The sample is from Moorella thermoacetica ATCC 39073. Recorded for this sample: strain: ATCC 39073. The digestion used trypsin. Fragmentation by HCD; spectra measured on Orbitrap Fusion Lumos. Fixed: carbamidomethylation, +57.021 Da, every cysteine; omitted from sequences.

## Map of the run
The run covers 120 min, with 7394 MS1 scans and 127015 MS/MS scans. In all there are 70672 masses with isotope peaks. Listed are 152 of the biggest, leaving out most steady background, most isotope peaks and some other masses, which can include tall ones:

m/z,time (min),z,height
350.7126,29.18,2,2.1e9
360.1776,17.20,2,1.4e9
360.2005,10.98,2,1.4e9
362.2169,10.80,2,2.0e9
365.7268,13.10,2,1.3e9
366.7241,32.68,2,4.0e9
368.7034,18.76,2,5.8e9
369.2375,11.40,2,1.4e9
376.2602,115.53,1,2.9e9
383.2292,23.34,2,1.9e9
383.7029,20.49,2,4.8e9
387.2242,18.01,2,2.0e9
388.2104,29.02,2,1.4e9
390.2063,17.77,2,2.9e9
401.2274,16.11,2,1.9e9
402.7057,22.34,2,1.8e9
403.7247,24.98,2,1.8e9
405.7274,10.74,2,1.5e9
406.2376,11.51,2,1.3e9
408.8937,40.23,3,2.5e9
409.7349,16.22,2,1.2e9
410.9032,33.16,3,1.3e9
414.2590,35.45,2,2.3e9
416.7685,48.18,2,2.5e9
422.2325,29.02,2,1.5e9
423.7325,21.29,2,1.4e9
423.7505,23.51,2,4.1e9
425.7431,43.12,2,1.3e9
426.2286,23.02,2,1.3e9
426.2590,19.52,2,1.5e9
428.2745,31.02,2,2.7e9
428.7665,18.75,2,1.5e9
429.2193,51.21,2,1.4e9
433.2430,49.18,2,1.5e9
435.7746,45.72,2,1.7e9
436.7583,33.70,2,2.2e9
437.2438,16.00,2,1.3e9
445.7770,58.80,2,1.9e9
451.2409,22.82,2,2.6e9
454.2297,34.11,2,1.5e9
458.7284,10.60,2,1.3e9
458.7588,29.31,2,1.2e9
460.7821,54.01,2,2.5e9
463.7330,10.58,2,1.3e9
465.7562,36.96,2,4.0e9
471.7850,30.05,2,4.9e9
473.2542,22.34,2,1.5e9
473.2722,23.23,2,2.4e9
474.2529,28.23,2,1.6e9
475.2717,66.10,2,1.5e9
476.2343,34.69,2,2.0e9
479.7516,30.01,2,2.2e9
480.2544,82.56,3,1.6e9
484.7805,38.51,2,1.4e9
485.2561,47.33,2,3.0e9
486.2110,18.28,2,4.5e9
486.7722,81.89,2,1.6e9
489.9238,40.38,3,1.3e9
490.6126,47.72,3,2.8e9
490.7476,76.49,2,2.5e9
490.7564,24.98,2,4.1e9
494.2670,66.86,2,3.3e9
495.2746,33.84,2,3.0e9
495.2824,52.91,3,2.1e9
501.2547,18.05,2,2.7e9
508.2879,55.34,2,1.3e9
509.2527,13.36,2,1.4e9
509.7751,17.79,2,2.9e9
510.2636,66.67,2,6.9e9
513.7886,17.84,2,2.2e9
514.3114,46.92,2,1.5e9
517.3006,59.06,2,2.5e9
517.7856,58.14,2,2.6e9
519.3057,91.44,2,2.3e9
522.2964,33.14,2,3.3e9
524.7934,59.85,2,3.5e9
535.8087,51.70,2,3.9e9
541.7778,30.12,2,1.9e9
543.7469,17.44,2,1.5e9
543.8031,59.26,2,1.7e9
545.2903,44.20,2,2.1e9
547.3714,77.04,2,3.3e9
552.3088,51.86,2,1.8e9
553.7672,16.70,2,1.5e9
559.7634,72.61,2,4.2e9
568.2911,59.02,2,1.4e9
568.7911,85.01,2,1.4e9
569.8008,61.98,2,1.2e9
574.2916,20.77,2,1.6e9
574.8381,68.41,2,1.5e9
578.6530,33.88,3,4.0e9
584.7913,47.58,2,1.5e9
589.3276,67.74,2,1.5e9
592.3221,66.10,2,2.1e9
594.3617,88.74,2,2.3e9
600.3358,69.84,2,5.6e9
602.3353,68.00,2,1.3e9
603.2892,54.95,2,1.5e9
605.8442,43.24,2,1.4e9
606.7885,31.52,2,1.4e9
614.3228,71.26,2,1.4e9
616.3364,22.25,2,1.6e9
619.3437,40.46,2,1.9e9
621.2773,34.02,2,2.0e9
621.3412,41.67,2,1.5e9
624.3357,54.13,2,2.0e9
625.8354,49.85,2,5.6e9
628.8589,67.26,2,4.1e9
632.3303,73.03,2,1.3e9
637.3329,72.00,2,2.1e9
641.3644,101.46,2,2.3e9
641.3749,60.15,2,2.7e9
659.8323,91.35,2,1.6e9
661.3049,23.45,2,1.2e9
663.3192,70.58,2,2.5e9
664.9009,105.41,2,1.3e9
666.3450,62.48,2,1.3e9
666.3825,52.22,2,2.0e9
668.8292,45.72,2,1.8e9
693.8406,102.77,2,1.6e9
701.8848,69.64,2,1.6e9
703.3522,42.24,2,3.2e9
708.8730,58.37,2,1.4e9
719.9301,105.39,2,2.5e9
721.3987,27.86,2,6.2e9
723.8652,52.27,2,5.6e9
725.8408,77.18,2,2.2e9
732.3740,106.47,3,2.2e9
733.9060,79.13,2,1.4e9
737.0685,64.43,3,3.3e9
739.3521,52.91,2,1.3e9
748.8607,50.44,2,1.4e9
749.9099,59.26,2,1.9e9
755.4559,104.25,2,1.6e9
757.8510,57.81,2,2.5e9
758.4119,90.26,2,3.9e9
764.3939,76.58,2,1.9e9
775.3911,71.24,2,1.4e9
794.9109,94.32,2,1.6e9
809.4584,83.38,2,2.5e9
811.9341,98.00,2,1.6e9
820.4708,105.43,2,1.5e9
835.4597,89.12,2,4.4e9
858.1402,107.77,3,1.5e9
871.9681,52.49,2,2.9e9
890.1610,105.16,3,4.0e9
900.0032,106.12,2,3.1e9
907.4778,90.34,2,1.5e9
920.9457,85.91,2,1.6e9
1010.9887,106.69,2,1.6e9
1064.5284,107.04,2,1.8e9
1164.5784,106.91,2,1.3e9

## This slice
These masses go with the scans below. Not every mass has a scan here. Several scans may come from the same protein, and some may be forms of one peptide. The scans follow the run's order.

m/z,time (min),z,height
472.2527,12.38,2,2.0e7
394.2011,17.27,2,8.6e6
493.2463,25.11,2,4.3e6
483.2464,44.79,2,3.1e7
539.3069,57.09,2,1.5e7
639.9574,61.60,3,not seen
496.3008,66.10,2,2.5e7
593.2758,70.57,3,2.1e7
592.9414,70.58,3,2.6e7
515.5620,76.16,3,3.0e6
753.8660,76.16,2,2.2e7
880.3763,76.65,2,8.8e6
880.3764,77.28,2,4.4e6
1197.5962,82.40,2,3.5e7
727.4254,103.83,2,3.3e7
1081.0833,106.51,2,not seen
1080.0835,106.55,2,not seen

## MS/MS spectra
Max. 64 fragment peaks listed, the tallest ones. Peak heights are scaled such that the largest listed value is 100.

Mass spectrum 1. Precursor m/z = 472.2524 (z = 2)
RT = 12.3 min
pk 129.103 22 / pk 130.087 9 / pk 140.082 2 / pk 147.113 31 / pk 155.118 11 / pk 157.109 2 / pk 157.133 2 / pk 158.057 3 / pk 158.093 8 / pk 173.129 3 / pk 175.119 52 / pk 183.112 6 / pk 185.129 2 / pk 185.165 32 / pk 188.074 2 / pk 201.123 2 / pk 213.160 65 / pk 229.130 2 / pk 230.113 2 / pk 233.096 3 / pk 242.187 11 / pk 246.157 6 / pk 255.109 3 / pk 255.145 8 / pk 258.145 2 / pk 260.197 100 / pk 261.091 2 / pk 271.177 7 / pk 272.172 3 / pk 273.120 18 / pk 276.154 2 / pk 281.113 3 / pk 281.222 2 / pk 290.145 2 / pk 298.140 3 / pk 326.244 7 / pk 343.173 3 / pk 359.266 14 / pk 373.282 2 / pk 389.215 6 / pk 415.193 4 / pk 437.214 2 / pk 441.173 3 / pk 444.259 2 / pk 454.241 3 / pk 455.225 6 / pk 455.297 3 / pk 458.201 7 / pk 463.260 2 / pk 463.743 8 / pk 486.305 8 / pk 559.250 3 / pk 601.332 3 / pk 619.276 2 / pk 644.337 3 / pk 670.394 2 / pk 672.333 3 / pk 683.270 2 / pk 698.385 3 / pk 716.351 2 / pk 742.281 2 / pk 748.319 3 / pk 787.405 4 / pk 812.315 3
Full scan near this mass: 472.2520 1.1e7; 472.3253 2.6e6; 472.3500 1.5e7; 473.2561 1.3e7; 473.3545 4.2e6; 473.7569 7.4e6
Call: RADDTLPR (confident)
Fragment ions: 157.109 = y1-H2O, 158.093 = y1-NH3, 175.119 = y1, 255.145 = y2-NH3, 272.172 = y2, 343.173 = b3, 441.173 = b4-NH3, 458.201 = b4, 463.743 = parent-NH3 2+, 486.305 = y4, 559.250 = b5, 601.332 = y5, 644.337 = a6, 672.333 = b6

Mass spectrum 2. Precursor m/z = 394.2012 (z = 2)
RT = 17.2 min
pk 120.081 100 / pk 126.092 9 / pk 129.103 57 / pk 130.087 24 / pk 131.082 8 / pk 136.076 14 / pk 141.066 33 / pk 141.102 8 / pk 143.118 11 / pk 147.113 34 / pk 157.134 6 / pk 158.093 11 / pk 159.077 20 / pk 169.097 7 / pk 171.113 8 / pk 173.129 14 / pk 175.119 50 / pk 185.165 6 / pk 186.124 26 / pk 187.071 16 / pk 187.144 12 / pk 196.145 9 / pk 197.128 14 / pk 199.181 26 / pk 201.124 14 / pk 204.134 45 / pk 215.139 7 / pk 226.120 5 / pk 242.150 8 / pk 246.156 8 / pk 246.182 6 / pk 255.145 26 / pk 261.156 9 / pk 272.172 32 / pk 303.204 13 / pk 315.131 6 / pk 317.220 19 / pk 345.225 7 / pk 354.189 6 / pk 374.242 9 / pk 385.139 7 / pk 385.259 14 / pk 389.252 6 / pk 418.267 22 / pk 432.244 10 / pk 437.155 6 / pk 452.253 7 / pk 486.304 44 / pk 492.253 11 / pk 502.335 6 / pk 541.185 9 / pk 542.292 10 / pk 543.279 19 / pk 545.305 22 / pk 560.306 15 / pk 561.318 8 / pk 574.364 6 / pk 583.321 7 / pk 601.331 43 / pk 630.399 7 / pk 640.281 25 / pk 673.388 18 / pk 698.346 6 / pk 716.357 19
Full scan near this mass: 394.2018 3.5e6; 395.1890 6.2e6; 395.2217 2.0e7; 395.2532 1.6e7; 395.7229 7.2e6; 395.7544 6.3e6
Relative to scan 1, this peptide measures about 156.10 Da lighter. The peaks in common include scan 1's y1, y2, y4 and y5. Moved by the same mass: scan 1's b3 to 187.071 (b2 here).
Call: ADDTLPR (confident)
Fragment ions: 158.093 = y1-NH3, 159.077 = a2, 175.119 = y1, 187.071 = b2, 255.145 = y2-NH3, 272.172 = y2, 385.139 = b4-H2O, 385.259 = y3, 486.304 = y4, 583.321 = y5-H2O, 601.331 = y5, 698.346 = y6-H2O, 716.357 = y6

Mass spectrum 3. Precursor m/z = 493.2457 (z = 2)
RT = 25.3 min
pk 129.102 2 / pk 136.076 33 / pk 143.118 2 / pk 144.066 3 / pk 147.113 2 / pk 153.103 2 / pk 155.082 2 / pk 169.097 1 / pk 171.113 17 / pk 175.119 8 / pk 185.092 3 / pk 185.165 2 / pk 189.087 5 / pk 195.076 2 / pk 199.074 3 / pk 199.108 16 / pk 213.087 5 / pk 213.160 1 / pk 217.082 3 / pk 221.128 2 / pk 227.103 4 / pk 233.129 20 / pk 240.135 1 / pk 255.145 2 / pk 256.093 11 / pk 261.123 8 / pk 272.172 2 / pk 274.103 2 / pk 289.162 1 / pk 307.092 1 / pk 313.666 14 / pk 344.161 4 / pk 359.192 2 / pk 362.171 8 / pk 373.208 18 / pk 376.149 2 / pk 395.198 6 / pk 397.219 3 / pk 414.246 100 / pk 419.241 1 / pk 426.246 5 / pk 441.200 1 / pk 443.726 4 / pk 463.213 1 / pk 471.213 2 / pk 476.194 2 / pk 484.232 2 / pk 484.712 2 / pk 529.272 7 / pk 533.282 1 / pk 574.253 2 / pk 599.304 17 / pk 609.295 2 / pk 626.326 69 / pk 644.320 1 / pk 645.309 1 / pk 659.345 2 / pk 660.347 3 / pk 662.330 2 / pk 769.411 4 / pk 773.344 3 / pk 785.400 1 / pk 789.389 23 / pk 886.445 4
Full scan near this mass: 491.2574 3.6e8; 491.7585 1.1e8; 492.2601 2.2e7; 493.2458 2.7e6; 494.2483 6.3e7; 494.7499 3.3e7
Call: DTGIPEPEK (probable)
Fragment ions: 129.102 = y1-H2O, 147.113 = y1, 189.087 = a2, 199.074 = b2-H2O, 217.082 = b2, 256.093 = b3-H2O, 274.103 = b3, 373.208 = y3, 599.304 = y5, 769.411 = y7

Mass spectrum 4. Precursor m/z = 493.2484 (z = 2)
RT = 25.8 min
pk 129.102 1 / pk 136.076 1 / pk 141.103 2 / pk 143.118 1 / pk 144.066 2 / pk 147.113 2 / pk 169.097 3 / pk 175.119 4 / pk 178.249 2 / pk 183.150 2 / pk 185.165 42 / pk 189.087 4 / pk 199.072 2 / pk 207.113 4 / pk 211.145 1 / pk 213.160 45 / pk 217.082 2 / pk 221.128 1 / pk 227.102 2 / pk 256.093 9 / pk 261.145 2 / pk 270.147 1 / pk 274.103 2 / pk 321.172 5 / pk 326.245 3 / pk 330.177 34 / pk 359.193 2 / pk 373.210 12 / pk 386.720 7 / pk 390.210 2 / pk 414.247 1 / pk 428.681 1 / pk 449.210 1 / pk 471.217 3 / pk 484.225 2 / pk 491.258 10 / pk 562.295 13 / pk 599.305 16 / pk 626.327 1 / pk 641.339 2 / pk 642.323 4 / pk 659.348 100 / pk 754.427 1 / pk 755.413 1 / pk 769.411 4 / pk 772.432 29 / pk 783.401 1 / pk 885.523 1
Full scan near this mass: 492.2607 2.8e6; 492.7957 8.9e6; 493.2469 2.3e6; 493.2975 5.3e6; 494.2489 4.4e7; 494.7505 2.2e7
The same precursor as scan 3 and at about the same time. Recurring here: scan 3's b2, b3, y1, y3, y5 and y7.
Call: DTGIPEPEK (probable)
Fragment ions: 129.102 = y1-H2O, 147.113 = y1, 189.087 = a2, 199.072 = b2-H2O, 217.082 = b2, 256.093 = b3-H2O, 274.103 = b3, 373.210 = y3, 599.305 = y5, 769.411 = y7
Likely co-fragmented peptide: VILPATSQR (2+), giving 175.119 = y1, 213.160 = b2, 326.245 = b3, 390.210 = y3, 491.258 = y4, 562.295 = y5, 659.348 = y6, 772.432 = y7, 885.523 = y8

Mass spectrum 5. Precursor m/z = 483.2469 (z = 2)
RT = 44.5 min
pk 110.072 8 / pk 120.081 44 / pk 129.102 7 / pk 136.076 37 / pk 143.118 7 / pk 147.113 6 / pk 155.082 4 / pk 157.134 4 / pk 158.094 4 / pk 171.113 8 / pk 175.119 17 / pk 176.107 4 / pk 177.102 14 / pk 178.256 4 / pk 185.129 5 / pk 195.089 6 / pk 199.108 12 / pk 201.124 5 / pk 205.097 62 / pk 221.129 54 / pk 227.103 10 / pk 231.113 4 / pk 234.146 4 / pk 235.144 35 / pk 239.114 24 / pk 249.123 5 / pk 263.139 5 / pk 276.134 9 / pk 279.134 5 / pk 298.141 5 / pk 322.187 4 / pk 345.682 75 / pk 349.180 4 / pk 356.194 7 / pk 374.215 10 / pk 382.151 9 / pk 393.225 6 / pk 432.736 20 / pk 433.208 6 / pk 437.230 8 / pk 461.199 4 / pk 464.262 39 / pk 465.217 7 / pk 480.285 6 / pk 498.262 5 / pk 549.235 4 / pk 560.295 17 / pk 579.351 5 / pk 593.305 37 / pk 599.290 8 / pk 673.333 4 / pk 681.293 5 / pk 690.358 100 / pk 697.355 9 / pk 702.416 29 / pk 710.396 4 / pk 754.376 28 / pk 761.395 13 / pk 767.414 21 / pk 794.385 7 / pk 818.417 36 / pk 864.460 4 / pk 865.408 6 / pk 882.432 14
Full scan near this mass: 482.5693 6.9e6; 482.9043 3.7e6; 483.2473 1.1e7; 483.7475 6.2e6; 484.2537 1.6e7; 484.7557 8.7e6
Call: FGAPEAAFR (confident)
Fragment ions: 120.081 = F immonium, 158.094 = y1-NH3, 175.119 = y1, 177.102 = a2, 199.108 = internal PE-CO, 205.097 = b2, 227.103 = internal PE, 276.134 = b3, 298.141 = internal APE, 322.187 = y2, 345.682 = y6 2+, 393.225 = y3, 464.262 = y4, 593.305 = y5, 673.333 = y6-NH3, 690.358 = y6, 761.395 = y7, 818.417 = y8
Likely co-fragmented peptide: TFSDIQGHWAQR (3+), giving 249.123 = b2, 374.215 = y3, 560.295 = y4, 697.355 = y5, 754.376 = y6, 882.432 = y7

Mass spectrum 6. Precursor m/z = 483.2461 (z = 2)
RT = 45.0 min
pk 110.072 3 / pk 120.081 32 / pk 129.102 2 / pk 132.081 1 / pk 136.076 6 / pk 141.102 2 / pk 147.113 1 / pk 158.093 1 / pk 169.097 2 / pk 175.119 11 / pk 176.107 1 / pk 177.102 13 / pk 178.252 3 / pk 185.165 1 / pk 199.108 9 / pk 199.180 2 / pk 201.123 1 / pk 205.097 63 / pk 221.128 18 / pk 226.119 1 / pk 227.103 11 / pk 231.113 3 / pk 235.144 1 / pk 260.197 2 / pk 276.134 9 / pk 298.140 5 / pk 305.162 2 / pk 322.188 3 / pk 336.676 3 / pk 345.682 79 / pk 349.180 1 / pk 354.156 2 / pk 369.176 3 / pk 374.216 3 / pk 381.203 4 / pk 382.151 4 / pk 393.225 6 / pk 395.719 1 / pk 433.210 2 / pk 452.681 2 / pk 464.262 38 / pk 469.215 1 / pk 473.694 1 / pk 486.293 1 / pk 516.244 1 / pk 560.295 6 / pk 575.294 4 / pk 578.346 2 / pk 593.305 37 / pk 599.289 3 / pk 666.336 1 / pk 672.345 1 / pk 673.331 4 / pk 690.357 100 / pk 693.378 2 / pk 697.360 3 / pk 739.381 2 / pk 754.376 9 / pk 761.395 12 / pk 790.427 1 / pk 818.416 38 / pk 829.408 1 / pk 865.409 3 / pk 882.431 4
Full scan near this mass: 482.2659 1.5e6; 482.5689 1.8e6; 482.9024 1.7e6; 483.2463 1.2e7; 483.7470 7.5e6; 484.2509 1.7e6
The same precursor as scan 5 and at about the same time. The peaks in common include scan 5's y2, y3, y4, y5, y6, y6 2+, y7 and y8.
Call: FGAPEAAFR (confident)
Fragment ions: 120.081 = F immonium, 141.102 = internal AP-CO, 158.093 = y1-NH3, 169.097 = internal AP, 175.119 = y1, 177.102 = a2, 199.108 = internal PE-CO, 205.097 = b2, 226.119 = internal GAP, 227.103 = internal PE, 276.134 = b3, 298.140 = internal APE, 305.162 = y2-NH3, 322.188 = y2, 336.676 = y6-H2O 2+, 345.682 = y6 2+, 369.176 = internal APEA, 381.203 = y7 2+, 393.225 = y3, 464.262 = y4, 516.244 = internal PEAAF, 575.294 = y5-H2O, 593.305 = y5, 672.345 = y6-H2O, 673.331 = y6-NH3, 690.357 = y6, 761.395 = y7, 818.416 = y8
Likely co-fragmented peptide: TFSDIQGHWAQR (3+), giving 374.216 = y3, 560.295 = y4, 754.376 = y6, 882.431 = y7

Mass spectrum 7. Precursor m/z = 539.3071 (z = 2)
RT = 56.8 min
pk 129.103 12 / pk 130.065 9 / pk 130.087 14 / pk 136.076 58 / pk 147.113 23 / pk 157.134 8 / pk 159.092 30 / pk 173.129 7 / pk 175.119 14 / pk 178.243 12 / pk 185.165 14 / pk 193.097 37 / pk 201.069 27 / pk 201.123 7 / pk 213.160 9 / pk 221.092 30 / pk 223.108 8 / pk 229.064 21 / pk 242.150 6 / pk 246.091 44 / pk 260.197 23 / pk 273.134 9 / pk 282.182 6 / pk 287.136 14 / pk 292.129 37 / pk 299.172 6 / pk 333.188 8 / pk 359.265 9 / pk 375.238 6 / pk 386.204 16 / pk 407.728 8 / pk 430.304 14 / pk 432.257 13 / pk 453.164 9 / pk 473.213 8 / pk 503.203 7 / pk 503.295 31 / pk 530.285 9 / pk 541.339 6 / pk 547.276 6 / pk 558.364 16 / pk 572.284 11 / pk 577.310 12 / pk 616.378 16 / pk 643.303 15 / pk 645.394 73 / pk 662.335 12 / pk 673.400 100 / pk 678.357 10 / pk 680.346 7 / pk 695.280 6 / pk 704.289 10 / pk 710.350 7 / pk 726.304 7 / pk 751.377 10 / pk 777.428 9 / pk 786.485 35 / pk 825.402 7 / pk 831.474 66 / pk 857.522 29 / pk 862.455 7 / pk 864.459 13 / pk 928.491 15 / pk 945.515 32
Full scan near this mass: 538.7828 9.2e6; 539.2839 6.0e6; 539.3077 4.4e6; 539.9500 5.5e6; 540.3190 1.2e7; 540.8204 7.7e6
Call: GYALGLAVASR (confident)
Fragment ions: 136.076 = Y immonium, 175.119 = y1, 193.097 = a2, 221.092 = b2, 242.150 = internal ALG, 292.129 = b3, 333.188 = y3, 432.257 = y4, 503.295 = y5, 616.378 = y6, 673.400 = y7, 786.485 = y8, 857.522 = y9
Likely co-fragmented peptide: MNWSQAVIK (2+), giving 147.113 = y1, 246.091 = b2, 260.197 = y2, 359.265 = y3, 430.304 = y4, 558.364 = y5, 645.394 = y6, 831.474 = y7, 945.515 = y8

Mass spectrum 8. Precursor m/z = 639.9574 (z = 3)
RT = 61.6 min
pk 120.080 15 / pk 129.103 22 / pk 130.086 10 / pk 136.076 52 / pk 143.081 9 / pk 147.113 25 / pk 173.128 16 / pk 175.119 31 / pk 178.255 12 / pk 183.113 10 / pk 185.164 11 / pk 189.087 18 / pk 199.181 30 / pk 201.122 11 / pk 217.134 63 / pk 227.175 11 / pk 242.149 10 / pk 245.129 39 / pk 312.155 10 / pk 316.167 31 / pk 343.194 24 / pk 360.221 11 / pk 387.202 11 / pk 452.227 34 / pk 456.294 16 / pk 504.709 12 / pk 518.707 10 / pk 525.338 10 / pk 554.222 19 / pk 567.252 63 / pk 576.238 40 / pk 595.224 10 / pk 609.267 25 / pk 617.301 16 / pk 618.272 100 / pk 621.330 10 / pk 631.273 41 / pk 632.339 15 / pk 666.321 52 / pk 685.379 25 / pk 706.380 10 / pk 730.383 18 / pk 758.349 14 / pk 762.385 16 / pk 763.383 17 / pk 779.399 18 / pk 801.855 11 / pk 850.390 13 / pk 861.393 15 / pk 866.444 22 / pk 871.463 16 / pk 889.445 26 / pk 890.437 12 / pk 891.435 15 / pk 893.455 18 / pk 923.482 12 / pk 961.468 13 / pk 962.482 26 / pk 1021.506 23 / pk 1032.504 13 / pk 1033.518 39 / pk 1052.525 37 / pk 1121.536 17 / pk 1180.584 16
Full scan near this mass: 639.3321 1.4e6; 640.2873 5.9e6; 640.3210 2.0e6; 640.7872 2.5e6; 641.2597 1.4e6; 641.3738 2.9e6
Call: SEPSFEFYEDPEAGRR isolated at M+2 (likely)
Fragment ions: 120.080 = F immonium, 136.076 = Y immonium, 175.119 = y1, 189.087 = a2, 343.194 = y6 2+, 685.379 = y6, 758.349 = y12 2+, 801.855 = y13 2+, 850.390 = y14 2+

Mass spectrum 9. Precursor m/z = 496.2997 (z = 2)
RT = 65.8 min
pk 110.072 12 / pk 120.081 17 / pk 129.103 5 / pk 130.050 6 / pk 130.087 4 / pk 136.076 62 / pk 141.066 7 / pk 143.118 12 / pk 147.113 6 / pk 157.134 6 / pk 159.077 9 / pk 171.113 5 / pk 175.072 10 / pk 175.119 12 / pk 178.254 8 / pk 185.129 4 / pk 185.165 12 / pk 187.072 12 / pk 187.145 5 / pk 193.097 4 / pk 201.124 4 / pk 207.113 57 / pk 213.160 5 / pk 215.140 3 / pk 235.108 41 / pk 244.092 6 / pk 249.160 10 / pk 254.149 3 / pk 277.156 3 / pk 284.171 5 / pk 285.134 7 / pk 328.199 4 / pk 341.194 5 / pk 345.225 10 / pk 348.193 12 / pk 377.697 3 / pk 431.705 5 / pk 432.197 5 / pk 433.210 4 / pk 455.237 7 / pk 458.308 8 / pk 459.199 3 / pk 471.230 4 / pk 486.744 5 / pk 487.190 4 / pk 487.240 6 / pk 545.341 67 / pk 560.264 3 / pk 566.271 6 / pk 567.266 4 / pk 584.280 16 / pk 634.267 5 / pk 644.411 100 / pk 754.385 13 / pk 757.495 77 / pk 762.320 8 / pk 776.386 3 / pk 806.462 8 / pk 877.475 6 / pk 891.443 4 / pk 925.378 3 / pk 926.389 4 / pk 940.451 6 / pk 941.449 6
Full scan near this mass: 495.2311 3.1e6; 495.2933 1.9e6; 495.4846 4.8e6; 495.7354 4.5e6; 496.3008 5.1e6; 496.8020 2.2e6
Call: AYIVSLGIR (confident)
Fragment ions: 136.076 = Y immonium, 143.118 = internal LG-CO, 171.113 = internal LG, 175.119 = y1, 185.165 = internal IV-CO, 201.124 = internal SL, 207.113 = a2, 213.160 = internal IV, 235.108 = b2, 249.160 = internal YI-CO, 277.156 = internal YI, 328.199 = y3-NH3, 345.225 = y3, 348.193 = b3, 458.308 = y4, 545.341 = y5, 644.411 = y6, 757.495 = y7

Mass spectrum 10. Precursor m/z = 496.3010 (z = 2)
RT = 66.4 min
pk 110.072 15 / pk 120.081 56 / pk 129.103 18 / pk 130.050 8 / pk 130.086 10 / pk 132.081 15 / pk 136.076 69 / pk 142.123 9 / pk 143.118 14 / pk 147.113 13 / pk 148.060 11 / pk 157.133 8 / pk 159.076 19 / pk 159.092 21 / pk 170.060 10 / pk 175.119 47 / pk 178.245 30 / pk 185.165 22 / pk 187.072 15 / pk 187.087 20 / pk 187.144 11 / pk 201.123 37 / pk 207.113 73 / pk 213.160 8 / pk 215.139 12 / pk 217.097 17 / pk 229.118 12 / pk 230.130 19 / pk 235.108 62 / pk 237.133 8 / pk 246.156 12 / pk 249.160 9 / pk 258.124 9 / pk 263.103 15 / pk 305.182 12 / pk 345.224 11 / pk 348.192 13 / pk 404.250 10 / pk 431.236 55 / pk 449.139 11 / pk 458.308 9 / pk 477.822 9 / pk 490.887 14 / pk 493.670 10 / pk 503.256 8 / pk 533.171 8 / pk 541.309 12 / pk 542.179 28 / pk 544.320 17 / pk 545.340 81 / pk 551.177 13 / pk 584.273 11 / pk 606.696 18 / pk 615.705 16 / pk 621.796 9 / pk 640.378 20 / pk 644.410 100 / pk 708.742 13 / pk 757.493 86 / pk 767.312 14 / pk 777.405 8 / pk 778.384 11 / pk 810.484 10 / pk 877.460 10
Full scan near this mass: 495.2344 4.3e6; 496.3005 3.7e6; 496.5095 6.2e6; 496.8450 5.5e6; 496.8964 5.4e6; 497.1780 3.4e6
The same precursor as scan 9. Recurring here: scan 9's b2, b3, y1, y3, y4, y5, y6 and y7.
Call: AYIVSLGIR (confident)
Fragment ions: 136.076 = Y immonium, 175.119 = y1, 185.165 = internal IV-CO, 201.123 = internal SL, 207.113 = a2, 213.160 = internal IV, 217.097 = b2-H2O, 235.108 = b2, 345.224 = y3, 348.192 = b3, 458.308 = y4, 545.340 = y5, 644.410 = y6, 757.493 = y7

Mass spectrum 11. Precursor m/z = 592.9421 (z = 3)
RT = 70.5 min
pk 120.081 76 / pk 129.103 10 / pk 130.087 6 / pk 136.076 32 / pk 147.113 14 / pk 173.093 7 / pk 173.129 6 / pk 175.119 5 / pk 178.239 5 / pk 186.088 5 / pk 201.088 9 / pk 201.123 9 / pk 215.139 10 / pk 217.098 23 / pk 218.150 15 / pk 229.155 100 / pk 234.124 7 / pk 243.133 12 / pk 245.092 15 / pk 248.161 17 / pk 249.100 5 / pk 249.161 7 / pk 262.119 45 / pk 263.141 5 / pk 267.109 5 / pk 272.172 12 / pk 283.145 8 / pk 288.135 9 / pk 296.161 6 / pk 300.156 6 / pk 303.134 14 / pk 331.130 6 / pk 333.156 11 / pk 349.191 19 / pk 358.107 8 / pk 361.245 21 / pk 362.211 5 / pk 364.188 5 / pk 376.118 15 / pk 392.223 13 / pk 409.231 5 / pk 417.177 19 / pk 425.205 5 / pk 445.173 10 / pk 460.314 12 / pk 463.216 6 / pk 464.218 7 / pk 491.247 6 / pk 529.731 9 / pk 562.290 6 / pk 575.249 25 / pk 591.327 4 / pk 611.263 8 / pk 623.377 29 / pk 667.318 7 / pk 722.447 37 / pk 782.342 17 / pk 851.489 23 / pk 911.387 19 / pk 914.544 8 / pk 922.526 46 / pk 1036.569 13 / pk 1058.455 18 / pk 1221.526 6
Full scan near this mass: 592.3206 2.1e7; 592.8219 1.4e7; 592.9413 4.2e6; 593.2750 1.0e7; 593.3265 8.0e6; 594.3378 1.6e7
Call: EALELYFEDEEHPR (confident)
Fragment ions: 120.081 = F immonium, 136.076 = Y immonium, 173.093 = a2, 175.119 = y1, 201.088 = b2, 272.172 = y2, 296.161 = b3-H2O, 409.231 = y3, 425.205 = b4-H2O, 529.731 = y8 2+, 611.263 = y9 2+, 667.318 = y5, 782.342 = y6, 911.387 = y7, 1058.455 = y8, 1221.526 = y9
Likely co-fragmented peptide: FNAEVYVLTK (2+), giving 147.113 = y1, 248.161 = y2, 262.119 = b2, 333.156 = b3, 361.245 = y3, 460.314 = y4, 623.377 = y5, 722.447 = y6, 851.489 = y7, 922.526 = y8, 1036.569 = y9

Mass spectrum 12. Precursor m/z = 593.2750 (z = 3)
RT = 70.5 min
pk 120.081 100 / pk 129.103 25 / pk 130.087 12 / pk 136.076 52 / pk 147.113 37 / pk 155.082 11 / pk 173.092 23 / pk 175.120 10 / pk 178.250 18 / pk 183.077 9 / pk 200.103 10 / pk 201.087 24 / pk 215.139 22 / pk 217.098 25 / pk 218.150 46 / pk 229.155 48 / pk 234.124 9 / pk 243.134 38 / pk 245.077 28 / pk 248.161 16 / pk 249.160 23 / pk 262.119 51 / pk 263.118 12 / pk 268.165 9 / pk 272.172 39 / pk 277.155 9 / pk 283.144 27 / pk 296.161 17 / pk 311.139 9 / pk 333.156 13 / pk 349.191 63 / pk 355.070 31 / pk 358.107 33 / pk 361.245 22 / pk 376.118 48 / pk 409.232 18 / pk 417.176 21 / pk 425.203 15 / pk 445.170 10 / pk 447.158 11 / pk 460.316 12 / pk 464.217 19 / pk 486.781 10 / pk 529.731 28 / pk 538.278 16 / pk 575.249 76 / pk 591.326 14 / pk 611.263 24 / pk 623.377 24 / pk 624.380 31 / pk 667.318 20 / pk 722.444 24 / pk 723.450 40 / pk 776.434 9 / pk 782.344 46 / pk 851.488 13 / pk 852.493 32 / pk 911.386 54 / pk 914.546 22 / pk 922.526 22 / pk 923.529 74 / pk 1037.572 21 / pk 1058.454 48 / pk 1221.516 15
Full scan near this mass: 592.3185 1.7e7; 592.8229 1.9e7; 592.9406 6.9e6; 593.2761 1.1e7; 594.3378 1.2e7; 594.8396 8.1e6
Call: EALELYFEDEEHPR isolated at M+1 (confident)
Fragment ions: 120.081 = F immonium, 136.076 = Y immonium, 173.092 = a2, 175.120 = y1, 183.077 = b2-H2O, 201.087 = b2, 272.172 = y2, 296.161 = b3-H2O, 409.232 = y3, 425.203 = b4-H2O, 529.731 = y8 2+, 538.278 = y4, 611.263 = y9 2+, 667.318 = y5, 782.344 = y6, 911.386 = y7, 1058.454 = y8, 1221.516 = y9

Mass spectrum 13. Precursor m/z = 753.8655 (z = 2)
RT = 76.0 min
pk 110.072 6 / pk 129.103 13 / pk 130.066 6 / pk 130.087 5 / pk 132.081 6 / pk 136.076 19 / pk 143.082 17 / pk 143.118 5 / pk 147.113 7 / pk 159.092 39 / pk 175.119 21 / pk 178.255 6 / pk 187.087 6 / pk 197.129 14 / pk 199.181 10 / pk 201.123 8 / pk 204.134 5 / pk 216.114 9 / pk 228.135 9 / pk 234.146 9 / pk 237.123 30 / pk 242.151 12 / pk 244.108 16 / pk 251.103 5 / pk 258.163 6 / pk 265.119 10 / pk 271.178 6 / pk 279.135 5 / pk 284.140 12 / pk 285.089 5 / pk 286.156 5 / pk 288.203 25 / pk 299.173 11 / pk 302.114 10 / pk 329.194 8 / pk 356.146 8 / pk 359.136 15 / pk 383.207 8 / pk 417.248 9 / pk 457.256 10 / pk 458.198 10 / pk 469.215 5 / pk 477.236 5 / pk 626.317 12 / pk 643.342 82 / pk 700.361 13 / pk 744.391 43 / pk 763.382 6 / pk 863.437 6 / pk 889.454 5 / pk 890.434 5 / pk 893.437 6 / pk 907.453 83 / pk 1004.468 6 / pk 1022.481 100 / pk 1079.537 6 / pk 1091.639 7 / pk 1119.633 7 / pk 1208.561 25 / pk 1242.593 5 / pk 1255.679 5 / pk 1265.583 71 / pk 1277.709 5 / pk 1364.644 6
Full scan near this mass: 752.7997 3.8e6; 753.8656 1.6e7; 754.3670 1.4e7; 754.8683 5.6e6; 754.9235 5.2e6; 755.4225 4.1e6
Call: AAVGWDYTPEELR (confident)
Fragment ions: 136.076 = Y immonium, 143.082 = b2, 159.092 = W immonium, 175.119 = y1, 216.114 = internal GW-CO, 228.135 = internal AVG, 237.123 = internal YT-CO, 242.151 = b3, 244.108 = internal GW, 265.119 = internal YT, 271.178 = y2-NH3, 288.203 = y2, 299.173 = b4, 302.114 = internal WD, 356.146 = internal PEE, 359.136 = internal GWD, 417.248 = y3, 626.317 = y5-NH3, 643.342 = y5, 744.391 = y6, 890.434 = y7-NH3, 907.453 = y7, 1004.468 = y8-H2O, 1022.481 = y8, 1208.561 = y9, 1265.583 = y10, 1364.644 = y11

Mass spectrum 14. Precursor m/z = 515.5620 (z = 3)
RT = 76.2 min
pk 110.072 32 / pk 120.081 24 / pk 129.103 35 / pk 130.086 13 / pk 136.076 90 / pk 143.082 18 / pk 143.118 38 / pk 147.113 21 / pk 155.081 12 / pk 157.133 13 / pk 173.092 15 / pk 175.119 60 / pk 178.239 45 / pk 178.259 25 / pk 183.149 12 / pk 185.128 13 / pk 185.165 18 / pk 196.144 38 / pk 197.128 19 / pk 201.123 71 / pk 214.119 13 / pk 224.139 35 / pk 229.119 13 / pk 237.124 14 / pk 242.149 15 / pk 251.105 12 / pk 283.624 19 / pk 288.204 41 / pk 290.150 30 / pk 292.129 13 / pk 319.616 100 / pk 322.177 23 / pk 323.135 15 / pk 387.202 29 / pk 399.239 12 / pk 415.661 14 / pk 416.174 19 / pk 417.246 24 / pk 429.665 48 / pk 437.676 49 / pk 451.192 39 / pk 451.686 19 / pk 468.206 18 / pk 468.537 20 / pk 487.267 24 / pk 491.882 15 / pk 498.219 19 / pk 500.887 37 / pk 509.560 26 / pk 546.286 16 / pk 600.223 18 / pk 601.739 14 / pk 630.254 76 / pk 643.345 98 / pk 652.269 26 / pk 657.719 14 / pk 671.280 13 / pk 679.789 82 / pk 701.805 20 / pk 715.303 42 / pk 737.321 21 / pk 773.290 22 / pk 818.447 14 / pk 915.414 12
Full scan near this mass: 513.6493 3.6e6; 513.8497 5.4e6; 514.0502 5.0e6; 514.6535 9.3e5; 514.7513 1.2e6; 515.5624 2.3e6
Against scan 13, this peptide measures about 37.95 Da heavier. The peaks in common include that scan's b2, b3, y1, y2, y3 and y5.
Call: AAVGWDYTPEELR, carrying a calcium ion in place of two protons (+37.947 Da) at an undetermined site (probable)
Fragment ions: 136.076 = Y immonium, 143.082 = b2, 175.119 = y1, 224.139 = b3-H2O, 242.149 = b3, 288.204 = y2, 322.177 = y5 2+, 399.239 = y3-H2O, 417.246 = y3, 468.206 = y11 3+, 468.537 = y11 3+ M+1, 491.882 = y12 3+, 509.560 = parent-H2O 3+, 546.286 = y4, 643.345 = y5, 652.269 = y10 2+, 701.805 = y11 2+, 737.321 = y12 2+

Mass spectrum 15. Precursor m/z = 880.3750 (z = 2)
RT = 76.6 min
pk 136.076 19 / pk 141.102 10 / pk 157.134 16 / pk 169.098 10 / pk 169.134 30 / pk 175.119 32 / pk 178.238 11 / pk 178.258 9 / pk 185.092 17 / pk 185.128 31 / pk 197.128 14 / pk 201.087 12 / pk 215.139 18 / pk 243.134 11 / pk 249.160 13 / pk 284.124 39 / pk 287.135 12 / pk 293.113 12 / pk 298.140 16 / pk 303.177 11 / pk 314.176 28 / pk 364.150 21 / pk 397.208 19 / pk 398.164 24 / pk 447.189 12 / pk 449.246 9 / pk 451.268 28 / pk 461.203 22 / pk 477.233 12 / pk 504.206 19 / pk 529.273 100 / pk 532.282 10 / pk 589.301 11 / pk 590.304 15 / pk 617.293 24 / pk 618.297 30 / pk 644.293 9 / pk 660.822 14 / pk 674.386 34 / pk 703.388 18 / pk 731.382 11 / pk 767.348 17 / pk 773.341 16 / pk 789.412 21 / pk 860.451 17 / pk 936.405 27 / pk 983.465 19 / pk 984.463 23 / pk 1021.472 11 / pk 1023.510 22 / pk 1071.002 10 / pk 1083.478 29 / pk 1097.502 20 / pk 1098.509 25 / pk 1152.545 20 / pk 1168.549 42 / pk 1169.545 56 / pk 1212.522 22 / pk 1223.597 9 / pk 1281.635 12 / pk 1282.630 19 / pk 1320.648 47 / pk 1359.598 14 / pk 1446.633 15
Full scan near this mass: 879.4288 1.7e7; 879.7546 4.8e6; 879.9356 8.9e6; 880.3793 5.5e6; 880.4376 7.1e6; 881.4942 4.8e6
Call: SEPSFEFYEDPEAGR (confident)
Fragment ions: 136.076 = Y immonium, 175.119 = y1, 298.140 = internal PEA, 303.177 = y3, 364.150 = internal SFE, 461.203 = internal EPSF, 529.273 = y5, 644.293 = y6, 773.341 = y7, 936.405 = y8, 1083.478 = y9, 1212.522 = y10, 1359.598 = y11, 1446.633 = y12
Likely co-fragmented peptide: IAEYIANGSMAADYIR (2+), giving 185.128 = b2, 451.268 = y3, 477.233 = b4, 983.465 = y9, 1097.502 = y10, 1168.549 = y11, 1281.635 = y12

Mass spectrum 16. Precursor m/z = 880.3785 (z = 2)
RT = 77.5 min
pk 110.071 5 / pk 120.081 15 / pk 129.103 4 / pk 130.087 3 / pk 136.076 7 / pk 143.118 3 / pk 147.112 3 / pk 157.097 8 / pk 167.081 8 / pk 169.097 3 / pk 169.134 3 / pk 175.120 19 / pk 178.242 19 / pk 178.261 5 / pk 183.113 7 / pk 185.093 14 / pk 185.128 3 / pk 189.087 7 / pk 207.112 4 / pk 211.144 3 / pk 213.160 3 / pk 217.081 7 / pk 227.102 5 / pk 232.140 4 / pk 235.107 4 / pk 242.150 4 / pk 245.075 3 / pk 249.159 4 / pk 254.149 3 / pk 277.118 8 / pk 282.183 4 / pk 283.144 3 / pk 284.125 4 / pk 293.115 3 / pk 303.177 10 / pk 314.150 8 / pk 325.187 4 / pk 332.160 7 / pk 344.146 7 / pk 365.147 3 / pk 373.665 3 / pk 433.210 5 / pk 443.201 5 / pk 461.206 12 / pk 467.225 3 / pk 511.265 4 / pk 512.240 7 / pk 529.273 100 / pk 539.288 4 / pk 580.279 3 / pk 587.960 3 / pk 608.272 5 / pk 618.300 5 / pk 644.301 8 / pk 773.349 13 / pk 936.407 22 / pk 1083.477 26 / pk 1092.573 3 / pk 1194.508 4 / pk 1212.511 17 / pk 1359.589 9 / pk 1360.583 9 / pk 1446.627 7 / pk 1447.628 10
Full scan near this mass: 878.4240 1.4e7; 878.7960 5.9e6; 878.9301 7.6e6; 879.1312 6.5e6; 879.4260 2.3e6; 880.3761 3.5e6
The same precursor as scan 15. Shared peaks include scan 15's y5, y6, y7, y8, y9, y10, y11 and y12.
Call: SEPSFEFYEDPEAGR (confident)
Fragment ions: 120.081 = F immonium, 136.076 = Y immonium, 157.097 = internal PS-CO, 167.081 = internal PS-H2O, 175.120 = y1, 185.093 = internal PS, 189.087 = a2, 207.112 = internal SF-CO, 217.081 = b2, 227.102 = internal EP, 232.140 = y2, 235.107 = internal SF, 245.075 = internal ED, 277.118 = internal FE, 293.115 = internal YE, 303.177 = y3, 314.150 = internal PSF-H2O, 332.160 = internal PSF, 461.206 = internal EPSF, 511.265 = y5-H2O, 512.240 = y5-NH3, 529.273 = y5, 608.272 = internal PSFEF, 644.301 = y6, 773.349 = y7, 936.407 = y8, 1083.477 = y9, 1194.508 = y10-H2O, 1212.511 = y10, 1359.589 = y11, 1360.583 = y11 M+1, 1446.627 = y12, 1447.628 = y12 M+1

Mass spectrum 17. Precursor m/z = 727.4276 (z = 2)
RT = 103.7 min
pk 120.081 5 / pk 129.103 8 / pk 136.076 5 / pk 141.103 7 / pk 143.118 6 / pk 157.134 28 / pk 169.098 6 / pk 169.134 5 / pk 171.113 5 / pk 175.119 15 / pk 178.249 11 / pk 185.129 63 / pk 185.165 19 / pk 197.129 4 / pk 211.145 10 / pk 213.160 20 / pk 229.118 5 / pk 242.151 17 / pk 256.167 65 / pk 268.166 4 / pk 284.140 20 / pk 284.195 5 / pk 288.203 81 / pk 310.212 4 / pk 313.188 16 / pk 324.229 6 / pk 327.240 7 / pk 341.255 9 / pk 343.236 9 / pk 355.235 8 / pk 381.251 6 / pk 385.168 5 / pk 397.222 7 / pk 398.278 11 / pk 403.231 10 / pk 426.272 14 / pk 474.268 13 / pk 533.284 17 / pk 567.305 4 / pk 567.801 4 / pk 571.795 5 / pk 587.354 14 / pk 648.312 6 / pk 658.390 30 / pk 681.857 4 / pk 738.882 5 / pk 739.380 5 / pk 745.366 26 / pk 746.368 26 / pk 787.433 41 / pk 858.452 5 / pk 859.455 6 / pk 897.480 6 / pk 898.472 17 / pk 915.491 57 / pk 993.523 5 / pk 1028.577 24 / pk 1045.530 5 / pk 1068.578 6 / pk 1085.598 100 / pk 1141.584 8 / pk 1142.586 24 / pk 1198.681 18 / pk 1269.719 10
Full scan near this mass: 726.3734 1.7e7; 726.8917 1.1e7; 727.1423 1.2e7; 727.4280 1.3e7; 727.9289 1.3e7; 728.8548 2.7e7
Call: LAALGLQEALADLR (probable)
Fragment ions: 143.118 = internal LG-CO, 157.134 = a2, 171.113 = internal LG, 175.119 = y1, 185.129 = b2, 229.118 = internal DL, 242.151 = internal LQ, 256.167 = b3, 288.203 = y2, 313.188 = internal AALG, 355.235 = internal ALGL, 398.278 = a5, 403.231 = y3, 426.272 = b5, 474.268 = y4, 587.354 = y5, 658.390 = y6, 787.433 = y7, 897.480 = y8-H2O, 898.472 = y8-NH3, 915.491 = y8, 1028.577 = y9, 1068.578 = y10-NH3, 1085.598 = y10, 1198.681 = y11, 1269.719 = y12

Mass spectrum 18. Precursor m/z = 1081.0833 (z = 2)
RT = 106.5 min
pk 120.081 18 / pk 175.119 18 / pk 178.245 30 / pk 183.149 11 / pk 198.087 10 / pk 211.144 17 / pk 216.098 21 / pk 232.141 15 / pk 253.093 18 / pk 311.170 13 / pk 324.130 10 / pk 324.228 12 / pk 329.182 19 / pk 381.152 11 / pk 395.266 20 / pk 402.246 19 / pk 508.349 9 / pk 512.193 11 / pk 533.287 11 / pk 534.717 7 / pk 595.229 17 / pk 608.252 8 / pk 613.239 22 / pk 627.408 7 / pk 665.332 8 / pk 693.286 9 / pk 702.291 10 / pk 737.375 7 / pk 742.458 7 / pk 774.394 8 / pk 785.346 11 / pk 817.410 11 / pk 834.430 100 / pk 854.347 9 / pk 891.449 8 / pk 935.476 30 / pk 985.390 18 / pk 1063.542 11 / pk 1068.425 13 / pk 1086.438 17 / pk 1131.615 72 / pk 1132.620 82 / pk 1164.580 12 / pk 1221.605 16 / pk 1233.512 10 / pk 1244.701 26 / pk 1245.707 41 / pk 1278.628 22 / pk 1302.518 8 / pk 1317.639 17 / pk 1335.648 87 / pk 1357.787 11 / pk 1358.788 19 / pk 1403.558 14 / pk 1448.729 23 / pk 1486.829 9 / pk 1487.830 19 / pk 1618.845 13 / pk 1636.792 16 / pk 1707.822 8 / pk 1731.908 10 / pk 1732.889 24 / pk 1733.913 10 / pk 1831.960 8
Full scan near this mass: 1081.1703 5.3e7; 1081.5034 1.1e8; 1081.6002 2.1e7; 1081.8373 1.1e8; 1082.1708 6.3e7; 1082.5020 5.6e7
Call: NTLVNMEILPYEQAAALLR isolated at M+2 (likely); else NTLVN(+0.98)MEILPYEQAAALLR isolated at M+1 (unlikely)
Fragment ions for the leading candidate: 175.119 = y1, 198.087 = b2-H2O, 216.098 = b2, 311.170 = b3-H2O, 329.182 = b3, 742.458 = y7, 785.346 = b7-NH3, 1131.615 = y10, 1132.620 = y10 M+1, 1244.701 = y11, 1245.707 = y11 M+1, 1357.787 = y12, 1358.788 = y12 M+1, 1486.829 = y13, 1487.830 = y13 M+1, 1731.908 = y15

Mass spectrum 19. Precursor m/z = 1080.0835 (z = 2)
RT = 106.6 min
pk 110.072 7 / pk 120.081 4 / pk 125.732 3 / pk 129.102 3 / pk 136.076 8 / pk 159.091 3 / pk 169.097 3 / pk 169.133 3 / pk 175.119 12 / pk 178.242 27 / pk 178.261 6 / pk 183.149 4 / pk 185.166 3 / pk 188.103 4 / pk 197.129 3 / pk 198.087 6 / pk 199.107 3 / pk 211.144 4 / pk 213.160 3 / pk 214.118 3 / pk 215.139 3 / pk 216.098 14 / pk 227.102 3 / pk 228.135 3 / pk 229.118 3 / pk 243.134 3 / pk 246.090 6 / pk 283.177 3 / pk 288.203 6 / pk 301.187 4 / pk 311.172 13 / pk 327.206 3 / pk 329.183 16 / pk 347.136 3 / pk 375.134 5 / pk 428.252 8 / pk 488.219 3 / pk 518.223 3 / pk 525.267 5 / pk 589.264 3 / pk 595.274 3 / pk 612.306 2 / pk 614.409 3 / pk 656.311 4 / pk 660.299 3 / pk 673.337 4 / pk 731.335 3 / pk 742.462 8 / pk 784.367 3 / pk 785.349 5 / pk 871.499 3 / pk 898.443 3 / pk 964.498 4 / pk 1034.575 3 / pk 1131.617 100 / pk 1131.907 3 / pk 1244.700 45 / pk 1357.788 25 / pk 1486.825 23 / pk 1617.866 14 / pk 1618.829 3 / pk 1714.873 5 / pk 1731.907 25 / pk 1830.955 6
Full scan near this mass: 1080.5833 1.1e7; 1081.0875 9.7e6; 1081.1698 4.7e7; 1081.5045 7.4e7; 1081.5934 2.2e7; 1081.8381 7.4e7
Call: NTLVNMEILPYEQAAALLR (confident)
Fragment ions: 136.076 = Y immonium, 175.119 = y1, 183.149 = internal LP-CO, 185.166 = internal LV-CO, 188.103 = a2, 197.129 = internal TL-H2O, 198.087 = b2-H2O, 211.144 = internal LP, 213.160 = internal LV, 214.118 = internal VN, 215.139 = internal TL, 216.098 = b2, 243.134 = internal EI, 246.090 = internal NM, 288.203 = y2, 301.187 = a3, 311.172 = b3-H2O, 327.206 = internal LVN, 329.183 = b3, 375.134 = internal NME, 428.252 = b4, 488.219 = internal NMEI, 518.223 = internal PYEQ, 525.267 = b5-NH3, 589.264 = internal PYEQA, 656.311 = b6-NH3, 660.299 = internal PYEQAA, 673.337 = b6, 742.462 = y7, 784.367 = b7-H2O, 785.349 = b7-NH3, 871.499 = y8, 898.443 = b8-NH3, 1034.575 = y9, 1131.617 = y10, 1244.700 = y11, 1357.788 = y12, 1486.825 = y13, 1617.866 = y14, 1714.873 = y15-NH3, 1731.907 = y15

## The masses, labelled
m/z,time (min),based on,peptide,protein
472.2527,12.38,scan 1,RADDTLPR,Aldehyde ferredoxin oxidoreductase (Q2RM47)
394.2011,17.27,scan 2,ADDTLPR,Aldehyde ferredoxin oxidoreductase (Q2RM47)
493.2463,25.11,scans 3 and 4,DTGIPEPEK,Aldehyde ferredoxin oxidoreductase (Q2RM47)
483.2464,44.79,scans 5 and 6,FGAPEAAFR,Aldehyde ferredoxin oxidoreductase (Q2RM47)
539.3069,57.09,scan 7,GYALGLAVASR,Aldehyde ferredoxin oxidoreductase (Q2RM47)
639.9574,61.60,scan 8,SEPSFEFYEDPEAGRR isolated at M+2 (uncertain),"Aldehyde ferredoxin oxidoreductase (Q2RM47), if the peptide is right"
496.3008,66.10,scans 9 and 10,AYIVSLGIR,Aldehyde ferredoxin oxidoreductase (Q2RM47)
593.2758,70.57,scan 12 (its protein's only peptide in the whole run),EALELYFEDEEHPR isolated at M+1,HicB-like antitoxin of toxin-antitoxin system domain-containing protein (Q2RLV5) (rests on one peptide)
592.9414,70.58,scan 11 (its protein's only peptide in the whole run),EALELYFEDEEHPR,HicB-like antitoxin of toxin-antitoxin system domain-containing protein (Q2RLV5) (rests on one peptide)
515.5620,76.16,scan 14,"AAVGWDYTPEELR and a calcium ion in place of two protons (+37.947 Da), position not fixed by the fragments",Aldehyde ferredoxin oxidoreductase (Q2RM47)
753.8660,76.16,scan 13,AAVGWDYTPEELR,Aldehyde ferredoxin oxidoreductase (Q2RM47)
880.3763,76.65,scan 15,SEPSFEFYEDPEAGR,Aldehyde ferredoxin oxidoreductase (Q2RM47)
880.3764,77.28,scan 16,SEPSFEFYEDPEAGR,Aldehyde ferredoxin oxidoreductase (Q2RM47)
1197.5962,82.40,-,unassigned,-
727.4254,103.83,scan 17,LAALGLQEALADLR,Aldehyde ferredoxin oxidoreductase (Q2RM47)
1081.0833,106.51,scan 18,NTLVNMEILPYEQAAALLR isolated at M+2 (uncertain),Aldehyde ferredoxin oxidoreductase (Q2RM47)
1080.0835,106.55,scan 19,NTLVNMEILPYEQAAALLR,Aldehyde ferredoxin oxidoreductase (Q2RM47)

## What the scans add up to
- Scans 1, 2, 3, 4, 5, 6, 7, 9, 10, 13, 14, 15, 16, 17, 18 and 19: 10 peptides of Aldehyde ferredoxin oxidoreductase (Moth_0154, Q2RM47). These scans cover residues 437-447, 454-468, 471-479, 507-538, 550-566 and 603-625 of its 631 residues. Scan 8 may belong here too.